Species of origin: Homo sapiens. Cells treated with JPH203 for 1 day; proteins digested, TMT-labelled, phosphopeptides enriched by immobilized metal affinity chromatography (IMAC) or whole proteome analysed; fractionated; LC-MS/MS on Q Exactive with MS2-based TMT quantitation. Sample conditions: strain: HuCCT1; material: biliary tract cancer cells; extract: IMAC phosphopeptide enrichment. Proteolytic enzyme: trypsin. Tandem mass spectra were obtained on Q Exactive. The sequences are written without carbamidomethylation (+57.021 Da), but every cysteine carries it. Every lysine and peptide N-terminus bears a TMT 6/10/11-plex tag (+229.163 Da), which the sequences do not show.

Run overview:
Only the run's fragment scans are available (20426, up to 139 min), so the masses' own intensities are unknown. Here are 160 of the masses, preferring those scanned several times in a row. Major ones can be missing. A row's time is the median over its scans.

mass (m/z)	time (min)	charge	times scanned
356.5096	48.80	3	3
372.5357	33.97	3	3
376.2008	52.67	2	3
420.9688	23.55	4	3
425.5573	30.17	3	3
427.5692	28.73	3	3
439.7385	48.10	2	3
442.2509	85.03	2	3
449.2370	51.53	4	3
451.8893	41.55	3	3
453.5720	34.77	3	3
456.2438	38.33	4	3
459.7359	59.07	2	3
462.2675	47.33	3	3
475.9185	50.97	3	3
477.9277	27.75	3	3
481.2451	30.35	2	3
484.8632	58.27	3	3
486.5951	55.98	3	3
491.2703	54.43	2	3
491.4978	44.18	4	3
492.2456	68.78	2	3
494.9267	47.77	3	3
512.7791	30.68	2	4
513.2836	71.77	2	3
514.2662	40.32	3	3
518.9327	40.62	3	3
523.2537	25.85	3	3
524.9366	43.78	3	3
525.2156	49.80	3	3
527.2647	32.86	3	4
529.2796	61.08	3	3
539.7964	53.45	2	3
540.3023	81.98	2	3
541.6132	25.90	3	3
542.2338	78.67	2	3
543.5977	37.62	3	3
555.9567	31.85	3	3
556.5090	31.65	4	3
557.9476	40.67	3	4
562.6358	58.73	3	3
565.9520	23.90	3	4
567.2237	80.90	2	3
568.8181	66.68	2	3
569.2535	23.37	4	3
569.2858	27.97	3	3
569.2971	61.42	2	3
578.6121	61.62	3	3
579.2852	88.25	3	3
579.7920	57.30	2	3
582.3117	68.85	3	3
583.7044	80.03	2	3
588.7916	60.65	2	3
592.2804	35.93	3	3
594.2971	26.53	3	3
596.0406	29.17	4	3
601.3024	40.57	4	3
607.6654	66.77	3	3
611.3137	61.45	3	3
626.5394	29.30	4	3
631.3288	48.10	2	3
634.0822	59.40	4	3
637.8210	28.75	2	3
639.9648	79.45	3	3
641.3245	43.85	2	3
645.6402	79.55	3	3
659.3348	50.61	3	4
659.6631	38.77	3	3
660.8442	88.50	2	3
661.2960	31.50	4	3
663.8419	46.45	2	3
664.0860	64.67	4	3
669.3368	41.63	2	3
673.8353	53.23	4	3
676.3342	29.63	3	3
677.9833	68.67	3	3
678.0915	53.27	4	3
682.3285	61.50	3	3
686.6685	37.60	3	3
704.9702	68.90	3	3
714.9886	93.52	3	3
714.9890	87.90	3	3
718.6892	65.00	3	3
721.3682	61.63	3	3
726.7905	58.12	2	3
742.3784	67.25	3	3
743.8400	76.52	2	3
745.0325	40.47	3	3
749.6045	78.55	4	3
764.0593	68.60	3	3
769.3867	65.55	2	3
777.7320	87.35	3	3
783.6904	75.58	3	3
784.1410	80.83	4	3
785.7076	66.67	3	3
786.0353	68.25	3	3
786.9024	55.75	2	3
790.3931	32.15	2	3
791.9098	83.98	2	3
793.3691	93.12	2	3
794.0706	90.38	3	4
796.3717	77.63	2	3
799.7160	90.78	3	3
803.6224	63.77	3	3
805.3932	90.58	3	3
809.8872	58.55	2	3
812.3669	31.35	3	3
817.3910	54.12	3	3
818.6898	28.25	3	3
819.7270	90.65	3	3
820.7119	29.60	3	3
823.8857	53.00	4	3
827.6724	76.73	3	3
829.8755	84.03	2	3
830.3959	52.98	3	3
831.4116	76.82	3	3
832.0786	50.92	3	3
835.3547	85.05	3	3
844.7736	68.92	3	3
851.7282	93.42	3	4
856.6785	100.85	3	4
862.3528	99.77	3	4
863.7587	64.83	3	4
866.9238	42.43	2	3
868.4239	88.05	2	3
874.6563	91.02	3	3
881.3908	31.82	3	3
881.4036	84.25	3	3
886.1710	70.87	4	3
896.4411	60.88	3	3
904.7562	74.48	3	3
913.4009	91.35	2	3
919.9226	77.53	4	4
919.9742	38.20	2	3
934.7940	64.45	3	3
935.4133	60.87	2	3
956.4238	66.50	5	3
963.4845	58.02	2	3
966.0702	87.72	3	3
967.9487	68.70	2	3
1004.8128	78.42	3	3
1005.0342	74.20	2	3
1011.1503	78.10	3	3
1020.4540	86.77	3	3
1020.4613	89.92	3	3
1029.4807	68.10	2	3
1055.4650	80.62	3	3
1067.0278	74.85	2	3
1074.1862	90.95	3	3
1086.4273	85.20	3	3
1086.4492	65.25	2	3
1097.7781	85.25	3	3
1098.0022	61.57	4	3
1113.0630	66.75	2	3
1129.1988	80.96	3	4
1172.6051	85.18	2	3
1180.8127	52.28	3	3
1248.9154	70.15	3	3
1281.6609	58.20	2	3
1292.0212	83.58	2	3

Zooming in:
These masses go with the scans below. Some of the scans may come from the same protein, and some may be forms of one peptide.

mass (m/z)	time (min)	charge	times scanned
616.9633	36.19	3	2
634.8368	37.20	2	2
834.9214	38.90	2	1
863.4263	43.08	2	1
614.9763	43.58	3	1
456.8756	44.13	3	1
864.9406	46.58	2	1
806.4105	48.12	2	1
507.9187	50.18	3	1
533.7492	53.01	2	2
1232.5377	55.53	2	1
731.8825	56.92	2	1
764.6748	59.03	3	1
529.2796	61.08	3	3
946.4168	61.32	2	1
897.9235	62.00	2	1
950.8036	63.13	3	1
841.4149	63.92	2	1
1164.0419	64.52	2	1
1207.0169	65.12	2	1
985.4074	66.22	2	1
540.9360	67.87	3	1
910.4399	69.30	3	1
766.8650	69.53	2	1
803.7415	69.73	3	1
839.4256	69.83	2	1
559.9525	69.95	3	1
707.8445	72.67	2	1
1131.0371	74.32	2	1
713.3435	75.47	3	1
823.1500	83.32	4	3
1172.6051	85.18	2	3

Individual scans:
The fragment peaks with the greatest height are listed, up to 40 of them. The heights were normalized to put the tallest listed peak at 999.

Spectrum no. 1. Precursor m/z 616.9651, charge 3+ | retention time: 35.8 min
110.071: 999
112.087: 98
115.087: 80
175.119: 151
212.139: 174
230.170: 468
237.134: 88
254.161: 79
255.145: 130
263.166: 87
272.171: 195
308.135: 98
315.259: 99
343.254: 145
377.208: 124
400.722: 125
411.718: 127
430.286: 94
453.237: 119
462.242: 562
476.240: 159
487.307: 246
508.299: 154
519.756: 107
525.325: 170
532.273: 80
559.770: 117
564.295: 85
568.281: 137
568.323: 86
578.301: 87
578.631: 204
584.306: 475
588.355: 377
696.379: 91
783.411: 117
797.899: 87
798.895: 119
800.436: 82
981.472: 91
Peptide: LSGEHS[+79.9663]ESSTPRPR (very high)
Peak identities:
110.071 immonium H
584.306 parent-H3PO4 3+
230.170 whole tag
487.307 b3
272.171 y2
525.325 y4
476.240 b7-H3PO4 2+
508.299 y4-NH3
175.119 y1
343.254 b1
568.281 y10-H3PO4 2+
255.145 y2-NH3
411.718 b6-H3PO4 2+
400.722 y7 2+
377.208 b5 2+
783.411 y7-NH3
519.756 b8-H3PO4 2+
315.259 a1
112.087 immonium R-NH3
430.286 b2
696.379 y6-NH3
263.166 y4 2+
800.436 y7
254.161 y2-H2O

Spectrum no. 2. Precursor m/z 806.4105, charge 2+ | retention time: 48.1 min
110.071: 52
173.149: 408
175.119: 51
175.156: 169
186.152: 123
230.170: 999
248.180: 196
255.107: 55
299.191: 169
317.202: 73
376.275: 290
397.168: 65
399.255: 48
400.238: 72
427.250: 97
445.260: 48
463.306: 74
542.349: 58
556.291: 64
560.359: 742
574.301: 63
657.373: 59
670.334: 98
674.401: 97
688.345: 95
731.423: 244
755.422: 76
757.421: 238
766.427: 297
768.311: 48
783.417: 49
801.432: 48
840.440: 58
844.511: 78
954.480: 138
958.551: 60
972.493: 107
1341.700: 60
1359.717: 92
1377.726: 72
Peptide: S[+79.9663]QENLGNPSK (very high)
Peak identities:
230.170 whole tag
560.359 y3
376.275 y1
731.423 y5
757.421 parent-H3PO4 2+
954.480 b7-H3PO4
670.334 b4-H3PO4
427.250 b2-H3PO4
674.401 y4
844.511 y6
463.306 y2
397.168 b1
556.291 b3-H3PO4
958.551 y7
657.373 y4-NH3
840.440 b6-H3PO4
542.349 y3-H2O
783.417 b5-H3PO4
768.311 b4

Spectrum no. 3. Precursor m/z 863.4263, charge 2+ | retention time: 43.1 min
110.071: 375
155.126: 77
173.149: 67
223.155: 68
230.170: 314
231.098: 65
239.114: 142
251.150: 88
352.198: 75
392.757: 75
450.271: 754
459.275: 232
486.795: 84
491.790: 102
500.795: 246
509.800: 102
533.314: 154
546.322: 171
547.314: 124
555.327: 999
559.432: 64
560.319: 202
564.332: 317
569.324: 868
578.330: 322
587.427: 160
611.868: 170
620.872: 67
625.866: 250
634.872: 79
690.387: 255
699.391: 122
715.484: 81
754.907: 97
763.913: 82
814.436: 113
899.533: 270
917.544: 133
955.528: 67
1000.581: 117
Peptide: KQSDT[+79.9663]HLEET (moderate); else KQS[+79.9663]DTHLEET (very low); else KQSDTHLEET[+79.9663] (very low)
The fragments leave the site open.
Peak identities, assuming the first:
569.324 b6-H3PO4 2+
110.071 immonium H
230.170 whole tag
899.533 b4-H2O
690.387 b8-H3PO4 2+
625.866 b7-H3PO4 2+
500.795 b5-H3PO4 2+
587.427 b1
917.544 b4
1000.581 b5-H3PO4
814.436 parent-H3PO4 2+
754.907 b9-H3PO4 2+
715.484 b2
231.098 y2-H2O
559.432 a1

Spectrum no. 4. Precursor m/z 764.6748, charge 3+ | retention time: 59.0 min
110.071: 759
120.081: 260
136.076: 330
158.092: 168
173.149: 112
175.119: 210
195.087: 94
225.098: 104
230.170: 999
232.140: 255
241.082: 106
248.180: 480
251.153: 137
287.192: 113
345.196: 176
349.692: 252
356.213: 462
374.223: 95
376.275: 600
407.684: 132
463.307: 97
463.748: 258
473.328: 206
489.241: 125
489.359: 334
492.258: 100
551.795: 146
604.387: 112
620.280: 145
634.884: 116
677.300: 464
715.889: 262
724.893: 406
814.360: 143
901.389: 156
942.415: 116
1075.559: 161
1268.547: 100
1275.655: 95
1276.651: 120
Peptide: DRQS[+79.9663]LDGFYSHGMGAEGR (very high)
Peak identities:
230.170 whole tag
110.071 immonium H
677.300 y7
136.076 immonium Y
120.081 immonium F
463.748 b6-H3PO4 2+
232.140 y2
349.692 b4-H3PO4 2+
175.119 y1
345.196 b1
158.092 y1-NH3
901.389 y9
620.280 y6
814.360 y8
251.153 b2 2+
407.684 y8 2+
489.241 y5
225.098 internal SH
1268.547 y12
492.258 b7-H3PO4 2+
195.087 internal HG

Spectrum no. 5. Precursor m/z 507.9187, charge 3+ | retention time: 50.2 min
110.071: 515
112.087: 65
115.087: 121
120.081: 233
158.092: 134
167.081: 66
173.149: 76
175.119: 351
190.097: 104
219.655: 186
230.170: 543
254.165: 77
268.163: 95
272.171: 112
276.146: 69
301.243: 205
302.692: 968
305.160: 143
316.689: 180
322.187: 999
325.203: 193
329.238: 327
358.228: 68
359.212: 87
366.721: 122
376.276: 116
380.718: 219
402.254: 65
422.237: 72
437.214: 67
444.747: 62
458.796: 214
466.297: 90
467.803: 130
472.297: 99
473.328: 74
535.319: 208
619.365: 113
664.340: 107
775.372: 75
Peptide: VHS[+79.9663]PQQVDFR (very high)
Peak identities:
322.187 y2
230.170 whole tag
110.071 immonium H
175.119 y1
329.238 b1
120.081 immonium F
380.718 b5-H3PO4 2+
535.319 b3-H3PO4
301.243 a1
316.689 b4-H3PO4 2+
305.160 y2-NH3
158.092 y1-NH3
664.340 y5
268.163 b3-H3PO4 2+
466.297 b2
775.372 y6-NH3
437.214 y3
112.087 immonium R-NH3
444.747 b6-H3PO4 2+

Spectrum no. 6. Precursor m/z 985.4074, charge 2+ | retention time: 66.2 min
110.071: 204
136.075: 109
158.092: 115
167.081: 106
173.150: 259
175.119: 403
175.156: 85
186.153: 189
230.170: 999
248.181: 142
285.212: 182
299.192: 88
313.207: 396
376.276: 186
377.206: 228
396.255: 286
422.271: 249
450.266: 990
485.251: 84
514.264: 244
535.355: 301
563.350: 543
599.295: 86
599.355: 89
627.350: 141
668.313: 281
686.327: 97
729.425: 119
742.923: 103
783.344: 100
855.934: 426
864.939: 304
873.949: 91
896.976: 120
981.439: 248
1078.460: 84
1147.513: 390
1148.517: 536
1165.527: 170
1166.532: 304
Peptide: M[+15.9949]HLPS[+79.9663]PTDS[+79.9663]NFYR (high); else M[+15.9949]HLPS[+79.9663]PT[+79.9663]DSNFYR (very low)
The fragments leave the site open.
Peak identities, assuming the first:
230.170 whole tag
450.266 b2-CH4SO
563.350 b3-CH4SO
175.119 y1
668.313 y5-H3PO4
981.439 y8-H3PO4
514.264 b2
377.206 b1
110.071 immonium H
627.350 b3
158.092 y1-NH3
136.075 immonium Y
783.344 y6-H3PO4
599.355 a3
599.295 y4
485.251 y3

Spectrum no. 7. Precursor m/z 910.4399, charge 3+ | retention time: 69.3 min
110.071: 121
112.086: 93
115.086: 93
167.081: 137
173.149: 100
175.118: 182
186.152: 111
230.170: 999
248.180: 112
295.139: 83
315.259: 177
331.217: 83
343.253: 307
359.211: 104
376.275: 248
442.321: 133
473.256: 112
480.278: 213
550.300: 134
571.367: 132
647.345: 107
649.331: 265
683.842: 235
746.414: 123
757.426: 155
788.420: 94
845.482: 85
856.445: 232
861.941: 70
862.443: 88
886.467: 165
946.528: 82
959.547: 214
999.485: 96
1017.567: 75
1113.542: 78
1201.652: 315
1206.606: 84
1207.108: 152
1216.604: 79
Peptide: LVEGEEGRM[+15.9949]DS[+79.9663]PSATVVSAVQSR (very high)
Peak identities:
230.170 whole tag
1201.652 y12
343.253 b1
175.118 y1
315.259 a1
886.467 b6
757.426 b5
550.300 b8 2+
442.321 b2
571.367 b3
746.414 y7
647.345 y6
112.086 immonium R-NH3
845.482 y8
946.528 y9
1017.567 y10

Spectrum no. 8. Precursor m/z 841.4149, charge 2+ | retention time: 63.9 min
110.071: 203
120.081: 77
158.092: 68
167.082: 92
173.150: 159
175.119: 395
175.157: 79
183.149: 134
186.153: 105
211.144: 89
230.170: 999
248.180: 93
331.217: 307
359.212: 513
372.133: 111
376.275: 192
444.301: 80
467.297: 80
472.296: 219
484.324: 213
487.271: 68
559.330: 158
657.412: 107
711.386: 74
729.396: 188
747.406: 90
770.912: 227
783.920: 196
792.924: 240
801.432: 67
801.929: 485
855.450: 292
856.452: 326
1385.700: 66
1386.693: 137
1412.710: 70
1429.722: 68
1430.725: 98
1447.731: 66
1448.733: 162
Peptide: ELSTS[+79.9663]PCNPIVR (moderate); else ELST[+79.9663]SPCNPIVR (very low)
The fragments leave the site open.
Peak identities, assuming the first:
230.170 whole tag
359.212 b1
175.119 y1
331.217 a1
855.450 y7
472.296 b2
484.324 y4
729.396 b5-H3PO4
559.330 b3
372.133 internal PCN
444.301 a2
467.297 y4-NH3
158.092 y1-NH3

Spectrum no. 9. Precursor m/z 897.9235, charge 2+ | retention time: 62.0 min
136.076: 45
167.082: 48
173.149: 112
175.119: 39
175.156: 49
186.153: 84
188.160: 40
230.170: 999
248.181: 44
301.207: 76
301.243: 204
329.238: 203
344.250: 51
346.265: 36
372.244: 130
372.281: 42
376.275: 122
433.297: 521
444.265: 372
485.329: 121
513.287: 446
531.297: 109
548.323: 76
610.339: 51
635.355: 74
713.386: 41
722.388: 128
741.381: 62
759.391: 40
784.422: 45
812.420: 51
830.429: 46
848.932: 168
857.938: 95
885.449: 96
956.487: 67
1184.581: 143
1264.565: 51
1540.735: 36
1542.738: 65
Peptide: VDSPMAYS[+79.9663]SN[+0.9840]GK (high)
Peak identities:
230.170 whole tag
433.297 y2
513.287 b3-H2O
444.265 b2
301.243 a1
329.238 b1
848.932 parent-H3PO4 2+
376.275 y1
531.297 b3
548.323 y3
635.355 y4
741.381 b5-H2O
610.339 b4-H2O
812.420 b6-H2O
830.429 b6
136.076 immonium Y
759.391 b5

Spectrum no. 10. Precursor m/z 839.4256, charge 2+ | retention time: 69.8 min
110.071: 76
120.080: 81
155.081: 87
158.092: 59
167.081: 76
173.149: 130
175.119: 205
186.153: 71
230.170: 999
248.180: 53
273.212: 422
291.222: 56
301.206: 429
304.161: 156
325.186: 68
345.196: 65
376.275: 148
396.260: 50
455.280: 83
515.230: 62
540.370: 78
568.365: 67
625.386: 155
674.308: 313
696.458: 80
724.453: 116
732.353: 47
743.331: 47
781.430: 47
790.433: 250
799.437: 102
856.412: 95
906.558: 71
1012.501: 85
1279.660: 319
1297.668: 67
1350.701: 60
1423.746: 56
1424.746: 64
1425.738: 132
Peptide: APGLGVLS[+79.9663]PSGEER (very high)
Peak identities:
230.170 whole tag
301.206 b1
273.212 a1
1279.660 y13-H3PO4
674.308 y6
790.433 parent-H3PO4 2+
175.119 y1
304.161 y2
625.386 b5
724.453 b6
856.412 y8-H3PO4
155.081 internal PG
1012.501 y10-H3PO4
455.280 b3
696.458 a6
540.370 a4
906.558 b8-H3PO4
325.186 internal PGLG
568.365 b4
158.092 y1-NH3
743.331 y7-H3PO4

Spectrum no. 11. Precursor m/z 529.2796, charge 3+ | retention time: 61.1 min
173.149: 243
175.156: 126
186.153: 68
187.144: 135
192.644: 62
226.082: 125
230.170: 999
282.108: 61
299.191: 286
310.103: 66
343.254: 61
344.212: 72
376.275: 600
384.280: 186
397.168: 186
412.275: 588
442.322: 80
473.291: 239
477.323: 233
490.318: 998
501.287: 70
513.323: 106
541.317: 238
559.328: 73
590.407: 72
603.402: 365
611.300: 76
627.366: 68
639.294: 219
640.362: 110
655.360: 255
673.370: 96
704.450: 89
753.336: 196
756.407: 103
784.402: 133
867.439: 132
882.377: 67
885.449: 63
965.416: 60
Peptide: S[+79.9663]LENETLNK (very high)
Peak identities:
230.170 whole tag
490.318 y2
376.275 y1
412.275 b2-H3PO4
603.402 y3
655.360 b4-H3PO4
473.291 y2-NH3
541.317 b3-H3PO4
639.294 b3
753.336 b4
397.168 b1
784.402 b5-H3PO4
704.450 y4
611.300 a3
344.212 y4-NH3 2+
882.377 b5
885.449 b6-H3PO4
965.416 b6-H2O

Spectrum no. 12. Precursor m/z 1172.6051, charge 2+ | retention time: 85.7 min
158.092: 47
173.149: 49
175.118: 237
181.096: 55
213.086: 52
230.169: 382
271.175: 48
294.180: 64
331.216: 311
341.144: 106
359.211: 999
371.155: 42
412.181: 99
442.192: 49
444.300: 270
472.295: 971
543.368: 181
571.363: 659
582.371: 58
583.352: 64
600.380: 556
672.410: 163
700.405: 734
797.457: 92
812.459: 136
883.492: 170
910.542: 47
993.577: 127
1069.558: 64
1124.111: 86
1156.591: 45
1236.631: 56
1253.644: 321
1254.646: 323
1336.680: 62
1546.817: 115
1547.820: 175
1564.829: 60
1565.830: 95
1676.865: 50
Peptide: ELVEPLTPS[+79.9663]GEAPN[+0.9840]QALLR (high)
Peak identities:
359.211 b1
472.295 b2
700.405 b4
571.363 b3
600.380 y5
230.169 whole tag
331.216 a1
444.300 a2
175.118 y1
543.368 a3
1547.820 y15-H3PO4 isotope
883.492 y8
672.410 a4
812.459 y7
993.577 b7-H2O
1546.817 y15-H3PO4
341.144 internal PN[+0.9840]Q
412.181 internal APN[+0.9840]Q
797.457 b5
583.352 y5-NH3
1069.558 y10
1336.680 y13-H3PO4
213.086 internal PN[+0.9840]
271.175 y2-NH3
158.092 y1-NH3
910.542 b6

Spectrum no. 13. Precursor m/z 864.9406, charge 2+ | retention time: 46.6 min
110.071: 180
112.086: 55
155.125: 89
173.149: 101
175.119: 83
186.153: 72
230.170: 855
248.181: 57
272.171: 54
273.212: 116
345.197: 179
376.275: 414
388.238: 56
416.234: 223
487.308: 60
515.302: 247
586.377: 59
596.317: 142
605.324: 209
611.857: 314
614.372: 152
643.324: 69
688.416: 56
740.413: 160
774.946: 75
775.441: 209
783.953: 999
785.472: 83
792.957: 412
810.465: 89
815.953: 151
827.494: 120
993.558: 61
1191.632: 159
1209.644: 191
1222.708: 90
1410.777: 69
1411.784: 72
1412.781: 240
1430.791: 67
Peptide: DAVVGRPS[+79.9663]M[+15.9949]DK (very high)
Peak identities:
230.170 whole tag
376.275 y1
515.302 b3
416.234 b2
345.197 b1
614.372 b4
815.953 parent-H3PO4 2+
827.494 b6
810.465 b6-NH3
993.558 b8-H3PO4
487.308 a3
586.377 a4
388.238 a2
112.086 immonium R-NH3

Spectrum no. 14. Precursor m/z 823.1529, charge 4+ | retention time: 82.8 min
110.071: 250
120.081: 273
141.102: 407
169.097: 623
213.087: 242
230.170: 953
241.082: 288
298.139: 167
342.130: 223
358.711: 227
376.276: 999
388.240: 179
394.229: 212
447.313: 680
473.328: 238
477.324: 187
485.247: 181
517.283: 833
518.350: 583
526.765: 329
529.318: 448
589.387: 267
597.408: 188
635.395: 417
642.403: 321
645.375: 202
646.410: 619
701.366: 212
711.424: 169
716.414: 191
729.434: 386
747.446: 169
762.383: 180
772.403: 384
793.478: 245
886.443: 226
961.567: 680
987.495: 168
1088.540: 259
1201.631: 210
Peptide: unassigned

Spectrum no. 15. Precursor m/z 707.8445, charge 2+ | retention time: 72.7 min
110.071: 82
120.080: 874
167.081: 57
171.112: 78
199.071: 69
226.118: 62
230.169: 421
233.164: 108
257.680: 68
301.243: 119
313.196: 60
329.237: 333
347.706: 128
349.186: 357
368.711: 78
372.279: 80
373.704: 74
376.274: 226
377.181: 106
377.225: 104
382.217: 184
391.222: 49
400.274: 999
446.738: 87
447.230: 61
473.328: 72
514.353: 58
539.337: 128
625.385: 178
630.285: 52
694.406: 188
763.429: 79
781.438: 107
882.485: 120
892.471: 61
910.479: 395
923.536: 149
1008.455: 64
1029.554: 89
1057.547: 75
Peptide: VAPQS[+79.9663]SEFIGA (moderate); else VAPQSS[+79.9663]EFIGA (very low)
The fragments leave the site open.
Peak identities, assuming the first:
400.274 b2
120.080 immonium F
230.169 whole tag
910.479 b7-H3PO4
329.237 b1
694.406 b5-H3PO4
625.385 b4
301.243 a1
781.438 b6-H3PO4
372.279 a2
171.112 internal IG
1057.547 b8-H3PO4
1008.455 b7
226.118 internal PQ

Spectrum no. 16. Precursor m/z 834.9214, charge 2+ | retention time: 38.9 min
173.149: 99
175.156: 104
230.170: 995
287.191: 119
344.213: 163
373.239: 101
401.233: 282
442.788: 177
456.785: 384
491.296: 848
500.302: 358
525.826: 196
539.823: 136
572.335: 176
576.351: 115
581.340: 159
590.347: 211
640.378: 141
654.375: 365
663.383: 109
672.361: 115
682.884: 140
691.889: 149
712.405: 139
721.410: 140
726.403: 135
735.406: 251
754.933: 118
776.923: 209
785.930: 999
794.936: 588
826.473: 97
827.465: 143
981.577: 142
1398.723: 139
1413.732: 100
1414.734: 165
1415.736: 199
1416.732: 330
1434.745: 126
Peptide: GGGPGKS[+79.9663]PTQGST (high)
Peak identities:
785.930 parent-H3PO4 2+
230.170 whole tag
491.296 b7-H3PO4 2+
456.785 b6 2+
654.375 b10-H3PO4 2+
401.233 b3
590.347 b9-H3PO4 2+
344.213 b2
981.577 b7-H3PO4
682.884 b11-H3PO4 2+
539.823 b8-H3PO4 2+
726.403 b12-H3PO4 2+
287.191 b1
373.239 a3

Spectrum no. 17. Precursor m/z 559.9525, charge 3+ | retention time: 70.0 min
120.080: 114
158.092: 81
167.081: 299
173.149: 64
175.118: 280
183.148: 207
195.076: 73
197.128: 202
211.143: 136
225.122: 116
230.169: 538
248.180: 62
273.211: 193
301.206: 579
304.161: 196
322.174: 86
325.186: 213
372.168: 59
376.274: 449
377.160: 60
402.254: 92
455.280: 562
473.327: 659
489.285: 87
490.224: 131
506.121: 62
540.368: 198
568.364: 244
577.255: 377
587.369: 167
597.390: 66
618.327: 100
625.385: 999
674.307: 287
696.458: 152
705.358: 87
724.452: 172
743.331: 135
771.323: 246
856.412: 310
The same neutral mass as scan 10, in a different charge state and at about the same time. Shared peaks include scan 10's b1, b3, b4, b5, b6, y1, y2 and y6.
Peptide: APGLGVLS[+79.9663]PSGEER (very high)
Peak identities:
625.385 b5
301.206 b1
455.280 b3
230.169 whole tag
577.255 y5
856.412 y8-H3PO4
674.307 y6
175.118 y1
568.364 b4
325.186 internal PGLG
540.368 a4
304.161 y2
273.211 a1
724.452 b6
696.458 a6
743.331 y7-H3PO4
490.224 y4
158.092 y1-NH3
597.390 a5
372.168 y7-H3PO4 2+

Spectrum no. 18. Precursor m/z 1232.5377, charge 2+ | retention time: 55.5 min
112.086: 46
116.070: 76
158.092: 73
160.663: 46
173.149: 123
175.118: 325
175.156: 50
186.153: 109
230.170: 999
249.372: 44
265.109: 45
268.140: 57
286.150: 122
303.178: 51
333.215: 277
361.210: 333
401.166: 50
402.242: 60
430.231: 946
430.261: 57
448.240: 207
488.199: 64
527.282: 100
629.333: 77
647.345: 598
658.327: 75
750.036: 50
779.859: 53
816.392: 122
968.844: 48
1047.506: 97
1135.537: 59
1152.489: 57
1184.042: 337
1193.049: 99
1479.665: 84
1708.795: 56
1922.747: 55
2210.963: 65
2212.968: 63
Peptide: MS[+79.9663]PMGTASGSNSPTSDSASVQR (high)
Peak identities:
230.170 whole tag
430.231 b2-H3PO4
647.345 y6
361.210 b1
175.118 y1
333.215 a1
286.150 y2-NH3
816.392 b6-H3PO4
527.282 b3-H3PO4
1047.506 y10
1479.665 y15
629.333 y6-H2O
658.327 b4-H3PO4
158.092 y1-NH3
488.199 internal PTSDS
402.242 y3
303.178 y2
401.166 internal PTSD
112.086 immonium R-NH3

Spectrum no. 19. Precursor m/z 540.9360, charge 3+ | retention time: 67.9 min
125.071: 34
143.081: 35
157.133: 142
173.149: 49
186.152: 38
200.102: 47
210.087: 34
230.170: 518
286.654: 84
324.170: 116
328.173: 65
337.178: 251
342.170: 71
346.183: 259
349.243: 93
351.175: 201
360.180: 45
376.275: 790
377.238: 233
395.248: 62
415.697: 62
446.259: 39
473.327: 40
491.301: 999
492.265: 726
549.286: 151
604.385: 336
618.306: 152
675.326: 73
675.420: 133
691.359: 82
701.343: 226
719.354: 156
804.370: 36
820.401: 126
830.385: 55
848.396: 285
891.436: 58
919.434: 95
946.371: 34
Peptide: FN[+0.9840]GST[+79.9663]EALDK (moderate)
Peak identities:
491.301 y2
376.275 y1
492.265 b2
230.170 whole tag
604.385 y3
848.396 b6-H3PO4
377.238 b1
719.354 b5-H3PO4
618.306 b4-H2O
549.286 b3
675.420 y4
919.434 b7-H3PO4
349.243 a1
946.371 b6

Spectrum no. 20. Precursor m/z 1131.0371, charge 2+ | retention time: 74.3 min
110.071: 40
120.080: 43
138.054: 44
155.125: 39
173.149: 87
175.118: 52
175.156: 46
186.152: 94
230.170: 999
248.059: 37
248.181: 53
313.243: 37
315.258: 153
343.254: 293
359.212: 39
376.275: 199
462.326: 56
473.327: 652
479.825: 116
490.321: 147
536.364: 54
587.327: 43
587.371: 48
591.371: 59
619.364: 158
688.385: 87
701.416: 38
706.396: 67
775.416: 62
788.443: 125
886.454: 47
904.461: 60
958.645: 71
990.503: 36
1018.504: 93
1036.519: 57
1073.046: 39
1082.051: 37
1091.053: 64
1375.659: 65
Peptide: LFESS[+79.9663]ENIEDSNNPK (high); else LFES[+79.9663]SENIEDSNNPK (very low)
The fragments leave the site open.
Peak identities, assuming the first:
230.170 whole tag
473.327 y2
343.254 b1
376.275 y1
619.364 b3
315.258 a1
490.321 b2
788.443 y5
1018.504 b7-H3PO4
688.385 b4-H2O
706.396 b4
1375.659 b10-H3PO4
775.416 b5-H3PO4
904.461 b6-H3PO4
591.371 a3
462.326 a2
587.371 y3
886.454 y6-NH3
120.080 immonium F
701.416 y4
1082.051 parent-H3PO4 2+

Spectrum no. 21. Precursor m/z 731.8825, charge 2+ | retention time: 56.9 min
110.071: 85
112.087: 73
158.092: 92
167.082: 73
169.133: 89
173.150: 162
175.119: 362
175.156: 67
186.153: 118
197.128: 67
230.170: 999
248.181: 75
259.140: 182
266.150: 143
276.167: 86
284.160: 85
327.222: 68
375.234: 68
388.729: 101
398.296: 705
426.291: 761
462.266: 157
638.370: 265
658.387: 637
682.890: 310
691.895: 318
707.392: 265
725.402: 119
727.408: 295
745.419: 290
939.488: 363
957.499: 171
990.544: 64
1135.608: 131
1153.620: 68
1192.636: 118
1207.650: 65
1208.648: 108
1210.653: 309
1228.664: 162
Peptide: not identified

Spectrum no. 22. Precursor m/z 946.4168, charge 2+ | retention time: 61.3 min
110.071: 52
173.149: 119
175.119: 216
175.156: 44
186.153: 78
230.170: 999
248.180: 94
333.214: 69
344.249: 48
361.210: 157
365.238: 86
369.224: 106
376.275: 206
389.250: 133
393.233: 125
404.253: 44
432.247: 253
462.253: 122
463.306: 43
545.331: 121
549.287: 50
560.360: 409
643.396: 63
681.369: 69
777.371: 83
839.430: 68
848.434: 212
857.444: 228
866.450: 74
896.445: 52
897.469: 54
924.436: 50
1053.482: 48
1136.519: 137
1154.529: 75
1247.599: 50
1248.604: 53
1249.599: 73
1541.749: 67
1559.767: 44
Peptide: YS[+79.9663]SGGNFET[+79.9663]PSK (moderate); else YSS[+79.9663]GGNFET[+79.9663]PSK (very low)
The fragments leave the site open.
Peak identities, assuming the first:
230.170 whole tag
560.360 y3
376.275 y1
393.233 b1
462.253 b2-H3PO4
365.238 a1
777.371 b6-H3PO4
643.396 y4-H3PO4
924.436 b7-H3PO4
549.287 b3-H3PO4
1053.482 b8-H3PO4
463.306 y2

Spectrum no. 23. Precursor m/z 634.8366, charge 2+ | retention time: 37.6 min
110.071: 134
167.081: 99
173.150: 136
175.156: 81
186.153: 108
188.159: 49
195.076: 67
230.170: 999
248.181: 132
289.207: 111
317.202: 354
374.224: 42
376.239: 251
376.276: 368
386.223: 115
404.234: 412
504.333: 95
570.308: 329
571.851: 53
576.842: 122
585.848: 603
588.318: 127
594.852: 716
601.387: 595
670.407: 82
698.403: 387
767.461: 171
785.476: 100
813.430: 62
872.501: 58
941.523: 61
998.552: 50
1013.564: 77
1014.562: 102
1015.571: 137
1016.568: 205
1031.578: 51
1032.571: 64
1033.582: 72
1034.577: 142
Peptide: SSPS[+79.9663]PQK (very high)
Peak identities:
230.170 whole tag
585.848 parent-H3PO4 2+
601.387 y3
404.234 b2
376.276 y1
317.202 b1
570.308 b4-H3PO4
376.239 a2
767.461 y5-H3PO4
386.223 b2-H2O
289.207 a1
504.333 y2
670.407 y4-H3PO4

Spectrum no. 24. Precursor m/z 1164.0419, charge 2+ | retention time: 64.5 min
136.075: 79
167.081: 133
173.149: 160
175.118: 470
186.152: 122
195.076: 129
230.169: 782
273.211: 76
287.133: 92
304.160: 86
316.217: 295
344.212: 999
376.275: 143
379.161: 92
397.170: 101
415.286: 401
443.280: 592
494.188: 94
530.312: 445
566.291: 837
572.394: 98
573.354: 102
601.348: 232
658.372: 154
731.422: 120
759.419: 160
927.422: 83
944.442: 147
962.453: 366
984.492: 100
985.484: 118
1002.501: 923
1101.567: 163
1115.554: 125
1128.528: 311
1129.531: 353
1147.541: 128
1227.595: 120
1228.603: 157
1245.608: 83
Peptide: NVSAGTQDVPS[+79.9663]PPSDYVER (high)
Peak identities:
344.212 b1
1002.501 b8
566.291 y4
230.169 whole tag
443.280 b2
175.118 y1
530.312 b3
415.286 a2
962.453 y8
1129.531 y10-H3PO4 isotope
1128.528 y10-H3PO4
316.217 a1
601.348 b4
1101.567 b9
759.419 b6
1228.603 y11-H3PO4 isotope
658.372 b5
944.442 y8-H2O
731.422 a6
1227.595 y11-H3PO4
985.484 b8-NH3
573.354 a4
397.170 internal PPSD
984.492 b8-H2O
287.133 y2-NH3
304.160 y2
136.075 immonium Y

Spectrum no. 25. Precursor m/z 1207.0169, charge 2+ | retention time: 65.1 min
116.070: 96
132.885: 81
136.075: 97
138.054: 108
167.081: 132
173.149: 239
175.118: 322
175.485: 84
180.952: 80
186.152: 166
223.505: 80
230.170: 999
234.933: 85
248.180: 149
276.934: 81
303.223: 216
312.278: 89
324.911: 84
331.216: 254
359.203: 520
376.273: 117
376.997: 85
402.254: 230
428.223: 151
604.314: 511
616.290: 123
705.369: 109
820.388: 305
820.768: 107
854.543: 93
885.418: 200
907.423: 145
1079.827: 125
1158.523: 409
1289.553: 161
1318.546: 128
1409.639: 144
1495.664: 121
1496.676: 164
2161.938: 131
Peptide: TASDTDSSYCIPTAGMS[+79.9663]PSR (very high)
Peak identities:
230.170 whole tag
359.203 y3
604.314 b4
1158.523 y11-H3PO4
175.118 y1
820.388 b6
331.216 b1
402.254 b2
303.223 a1
885.418 y9-H3PO4
1496.676 y14-H3PO4 isotope
428.223 y4-H3PO4
907.423 b7
616.290 y6-H3PO4
1495.664 y14-H3PO4
705.369 b5
136.075 immonium Y

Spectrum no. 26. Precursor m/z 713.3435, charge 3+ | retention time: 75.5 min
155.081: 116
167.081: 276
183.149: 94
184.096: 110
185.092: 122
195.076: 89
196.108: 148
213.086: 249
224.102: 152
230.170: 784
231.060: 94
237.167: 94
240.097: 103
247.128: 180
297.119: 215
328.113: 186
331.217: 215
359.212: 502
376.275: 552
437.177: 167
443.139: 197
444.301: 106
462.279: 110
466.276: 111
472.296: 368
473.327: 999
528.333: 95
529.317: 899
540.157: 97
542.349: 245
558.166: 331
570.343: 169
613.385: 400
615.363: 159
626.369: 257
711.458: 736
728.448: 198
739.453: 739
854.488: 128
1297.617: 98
Peptide: ELGPLPDDDDMAS[+79.9663]PK (very high)
Peak identities:
473.327 y2
529.317 b3
230.170 whole tag
739.453 b5
711.458 a5
376.275 y1
359.212 b1
613.385 y4-H3PO4
472.296 b2
558.166 internal PDDDD
626.369 b4
213.086 internal PD
542.349 y3-H3PO4
331.217 a1
443.139 internal PDDD
328.113 internal PDD
185.092 internal PD-CO
155.081 internal GP
444.301 a2
237.167 y2 2+
231.060 internal DD

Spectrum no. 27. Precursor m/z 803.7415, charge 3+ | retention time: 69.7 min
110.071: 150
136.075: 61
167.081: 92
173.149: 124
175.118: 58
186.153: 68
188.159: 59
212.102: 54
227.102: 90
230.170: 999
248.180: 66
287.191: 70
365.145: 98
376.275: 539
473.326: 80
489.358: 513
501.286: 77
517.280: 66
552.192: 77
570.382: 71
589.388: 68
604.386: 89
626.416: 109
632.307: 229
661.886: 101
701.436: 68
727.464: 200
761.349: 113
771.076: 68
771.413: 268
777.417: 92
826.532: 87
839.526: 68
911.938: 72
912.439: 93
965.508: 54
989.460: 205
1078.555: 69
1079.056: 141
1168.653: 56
Peptide: GTEDELDKYS[+79.9663]EDLK (very high)
Peak identities:
230.170 whole tag
376.275 y1
489.358 y2
632.307 b4
989.460 b7
761.349 b5
661.886 y7-H3PO4 2+
912.439 b12-H3PO4 2+ isotope
604.386 y3
911.938 b12-H3PO4 2+
287.191 b1
771.076 parent-H3PO4 3+
517.280 b3
136.075 immonium Y
965.508 y6-H3PO4

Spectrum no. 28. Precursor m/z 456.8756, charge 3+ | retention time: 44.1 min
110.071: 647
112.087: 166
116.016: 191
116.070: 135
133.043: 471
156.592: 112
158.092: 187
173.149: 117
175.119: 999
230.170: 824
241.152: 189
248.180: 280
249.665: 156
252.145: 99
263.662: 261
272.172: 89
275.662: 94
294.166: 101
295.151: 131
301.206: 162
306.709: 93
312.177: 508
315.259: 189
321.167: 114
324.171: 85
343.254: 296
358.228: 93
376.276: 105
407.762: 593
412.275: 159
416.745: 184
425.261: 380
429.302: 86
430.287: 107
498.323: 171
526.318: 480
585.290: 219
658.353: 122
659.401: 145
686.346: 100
Peptide: IS[+79.9663]NCCIHR (very high)
Peak identities:
175.119 y1
230.170 whole tag
110.071 immonium H
312.177 y2
526.318 b3-H3PO4
133.043 immonium C(cam)
425.261 y3
343.254 b1
585.290 y4
315.259 a1
158.092 y1-NH3
112.087 immonium R-NH3
412.275 b2-H3PO4
295.151 y2-NH3
156.592 y2 2+
294.166 y2-H2O
686.346 b4-H3PO4

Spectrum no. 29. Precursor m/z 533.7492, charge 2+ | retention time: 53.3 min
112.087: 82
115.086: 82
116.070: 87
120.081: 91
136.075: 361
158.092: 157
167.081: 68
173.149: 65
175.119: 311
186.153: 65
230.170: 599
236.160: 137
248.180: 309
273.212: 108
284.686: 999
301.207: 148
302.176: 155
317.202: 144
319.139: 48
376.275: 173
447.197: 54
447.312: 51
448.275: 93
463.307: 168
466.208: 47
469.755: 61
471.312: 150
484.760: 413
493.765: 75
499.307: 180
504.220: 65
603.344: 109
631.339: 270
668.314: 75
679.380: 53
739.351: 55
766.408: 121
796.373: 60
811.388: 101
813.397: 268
Peptide: AFGS[+79.9663]GYR (high)
Peak identities:
230.170 whole tag
484.760 parent-H3PO4 2+
136.075 immonium Y
175.119 y1
631.339 b5-H3PO4
158.092 y1-NH3
301.207 b1
273.212 a1
448.275 b2
120.081 immonium F
112.087 immonium R-NH3
668.314 y6-H3PO4

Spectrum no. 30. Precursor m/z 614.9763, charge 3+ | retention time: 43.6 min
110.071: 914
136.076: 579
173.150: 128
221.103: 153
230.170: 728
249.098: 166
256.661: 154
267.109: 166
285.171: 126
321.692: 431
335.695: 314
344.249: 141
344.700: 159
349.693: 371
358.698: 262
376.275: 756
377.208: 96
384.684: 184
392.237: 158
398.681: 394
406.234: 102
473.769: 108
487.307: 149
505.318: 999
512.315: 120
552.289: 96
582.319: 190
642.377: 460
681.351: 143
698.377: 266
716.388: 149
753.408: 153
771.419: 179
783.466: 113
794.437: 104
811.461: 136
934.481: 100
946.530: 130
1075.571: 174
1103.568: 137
Peptide: RGS[+79.9663]GELYEHEK (very high)
Peak identities:
505.318 y2
110.071 immonium H
376.275 y1
230.170 whole tag
136.076 immonium Y
642.377 y3
321.692 y3 2+
398.681 b5 2+
349.693 b5-H3PO4 2+
698.377 b5-H3PO4
582.319 parent-H3PO4 3+
771.419 y4
267.109 internal EH
249.098 internal EH-H2O
256.661 b3-H3PO4 2+
753.408 y4-H2O
487.307 y2-H2O
1103.568 b8-H3PO4
811.461 b6-H3PO4
285.171 b4-H3PO4 2+
512.315 b3-H3PO4
406.234 b6-H3PO4 2+
934.481 y5
552.289 b8-H3PO4 2+
377.208 y4-H2O 2+

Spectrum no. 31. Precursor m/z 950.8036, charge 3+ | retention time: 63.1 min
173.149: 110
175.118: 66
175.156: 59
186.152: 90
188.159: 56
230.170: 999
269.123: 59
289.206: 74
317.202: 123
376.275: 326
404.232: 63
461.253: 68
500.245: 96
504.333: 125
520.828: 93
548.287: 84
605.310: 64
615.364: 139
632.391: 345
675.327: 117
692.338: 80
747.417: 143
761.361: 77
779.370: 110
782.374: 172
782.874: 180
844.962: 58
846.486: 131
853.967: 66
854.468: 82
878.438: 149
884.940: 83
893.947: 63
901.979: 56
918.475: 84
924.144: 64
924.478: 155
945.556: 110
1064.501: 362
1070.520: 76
Peptide: SSGSGSSVADERVDY[+79.9663]VVVDQQK (very high)
Peak identities:
230.170 whole tag
1064.501 b10
632.391 y3
376.275 y1
782.874 b14 2+ isotope
782.374 b14 2+
878.438 b8
747.417 y4
615.364 y3-NH3
846.486 y5
504.333 y2
317.202 b1
675.327 b12 2+
945.556 y6
779.370 b7
500.245 internal DERV
548.287 b4
884.940 y12-H2O 2+
692.338 b6
761.361 b7-H2O
289.206 a1
461.253 b3
605.310 b5
404.232 b2
893.947 y12 2+

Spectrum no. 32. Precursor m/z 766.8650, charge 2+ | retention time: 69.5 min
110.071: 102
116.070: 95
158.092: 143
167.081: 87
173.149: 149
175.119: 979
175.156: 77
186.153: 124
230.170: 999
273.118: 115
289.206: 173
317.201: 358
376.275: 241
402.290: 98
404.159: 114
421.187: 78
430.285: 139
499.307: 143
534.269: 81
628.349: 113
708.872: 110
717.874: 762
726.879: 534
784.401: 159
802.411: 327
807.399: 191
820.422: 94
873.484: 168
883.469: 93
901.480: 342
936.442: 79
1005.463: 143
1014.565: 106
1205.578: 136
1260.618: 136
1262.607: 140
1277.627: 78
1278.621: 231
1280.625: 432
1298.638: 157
Peptide: SLS[+79.9663]ESSVIMDR (very high)
Peak identities:
230.170 whole tag
175.119 y1
717.874 parent-H3PO4 2+
317.201 b1
901.480 b7-H3PO4
802.411 b6-H3PO4
807.399 y7
289.206 a1
1005.463 y9-H3PO4
158.092 y1-NH3
499.307 b3-H3PO4
430.285 b2
273.118 y2-NH3
404.159 y3-NH3
628.349 b4-H3PO4
1014.565 b8-H3PO4
402.290 a2
534.269 y4
936.442 y8
421.187 y3

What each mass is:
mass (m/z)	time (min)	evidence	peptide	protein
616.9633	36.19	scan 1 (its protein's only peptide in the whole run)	LSGEHS[+79.9663]ESSTPRPR	POGZ (rests on one peptide)
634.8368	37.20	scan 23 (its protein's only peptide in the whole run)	SSPS[+79.9663]PQK	AP3D1 (or a close relative) (rests on one peptide)
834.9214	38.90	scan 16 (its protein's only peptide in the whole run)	GGGPGKS[+79.9663]PTQGST	MZT2A (rests on one peptide)
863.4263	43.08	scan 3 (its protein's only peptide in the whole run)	KQSDT[+79.9663]HLEET (site uncertain)	CD274 (rests on one peptide)
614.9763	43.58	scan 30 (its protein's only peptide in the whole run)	RGS[+79.9663]GELYEHEK	PIK3CD (rests on one peptide)
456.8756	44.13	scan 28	IS[+79.9663]NCCIHR	ERRFI1
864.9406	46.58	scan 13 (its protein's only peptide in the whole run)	DAVVGRPS[+79.9663]M[+15.9949]DK	ATL3 (rests on one peptide)
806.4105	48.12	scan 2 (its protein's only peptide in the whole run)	S[+79.9663]QENLGNPSK	FAM234A (rests on one peptide)
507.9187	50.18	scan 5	VHS[+79.9663]PQQVDFR	MYLK
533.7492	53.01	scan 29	AFGS[+79.9663]GYR	EIF4B
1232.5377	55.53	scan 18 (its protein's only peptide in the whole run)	MS[+79.9663]PMGTASGSNSPTSDSASVQR	ZFAND5 (rests on one peptide)
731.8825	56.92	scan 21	unknown	-
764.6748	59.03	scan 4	DRQS[+79.9663]LDGFYSHGMGAEGR	AKAP13
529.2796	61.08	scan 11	S[+79.9663]LENETLNK	EIF4B
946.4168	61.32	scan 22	YS[+79.9663]SGGNFET[+79.9663]PSK (site uncertain)	OCLN
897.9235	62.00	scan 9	VDSPMAYS[+79.9663]SN[+0.9840]GK	OCLN
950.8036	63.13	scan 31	SSGSGSSVADERVDY[+79.9663]VVVDQQK	GAB1
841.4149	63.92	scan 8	ELSTS[+79.9663]PCNPIVR (site uncertain)	ZNF106
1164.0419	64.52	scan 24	NVSAGTQDVPS[+79.9663]PPSDYVER	OCLN
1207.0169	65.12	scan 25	TASDTDSSYCIPTAGMS[+79.9663]PSR	GAB1
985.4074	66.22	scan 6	M[+15.9949]HLPS[+79.9663]PTDS[+79.9663]NFYR (site uncertain)	EGFR
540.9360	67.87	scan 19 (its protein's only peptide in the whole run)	FN[+0.9840]GST[+79.9663]EALDK (uncertain)	PPP1R9B, if the peptide is right (rests on one peptide)
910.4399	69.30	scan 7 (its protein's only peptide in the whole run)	LVEGEEGRM[+15.9949]DS[+79.9663]PSATVVSAVQSR	KRT80 (or a close relative), a contaminant (rests on one peptide)
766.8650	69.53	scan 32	SLS[+79.9663]ESSVIMDR	ZNF106
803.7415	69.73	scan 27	GTEDELDKYS[+79.9663]EDLK	a variant or close relative of TPM1
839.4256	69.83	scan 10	APGLGVLS[+79.9663]PSGEER	MYLK
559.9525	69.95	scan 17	APGLGVLS[+79.9663]PSGEER	MYLK
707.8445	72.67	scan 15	VAPQS[+79.9663]SEFIGA (site uncertain)	EGFR
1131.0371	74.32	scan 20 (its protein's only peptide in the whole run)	LFESS[+79.9663]ENIEDSNNPK (site uncertain)	EVI2B (rests on one peptide)
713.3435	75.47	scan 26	ELGPLPDDDDMAS[+79.9663]PK	PBRM1
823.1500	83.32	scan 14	unknown	-
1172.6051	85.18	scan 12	ELVEPLTPS[+79.9663]GEAPN[+0.9840]QALLR	EGFR

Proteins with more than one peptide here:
- Scans 5, 10 and 17: 2 peptides of Myosin light chain kinase, smooth muscle (MYLK, Q15746). These scans cover residues 358-371 and 945-954 of its 1914 residues.
- Scans 6, 12 and 15: 3 peptides of Epidermal growth factor receptor (EGFR, P00533). These scans cover residues 687-705, 987-999 and 1200-1210 of its 1210 residues.
- Scans 8 and 32: 2 peptides of Zinc finger protein 106 (ZNF106, Q9H2Y7). These scans cover residues 637-648 and 859-869 of its 1883 residues.
- Scans 9, 22 and 24: 3 peptides of Occludin (OCLN, Q16625). These scans cover residues 300-330 and 368-379 of its 522 residues.
- Scans 11 and 29: 2 peptides of Eukaryotic translation initiation factor 4B (EIF4B, P23588). These scans cover residues 280-286 and 445-453 of its 611 residues.
- Scans 25 and 31: 2 peptides of GRB2-associated-binding protein 1 (GAB1, Q13480). These scans cover residues 365-384 and 645-666 of its 694 residues.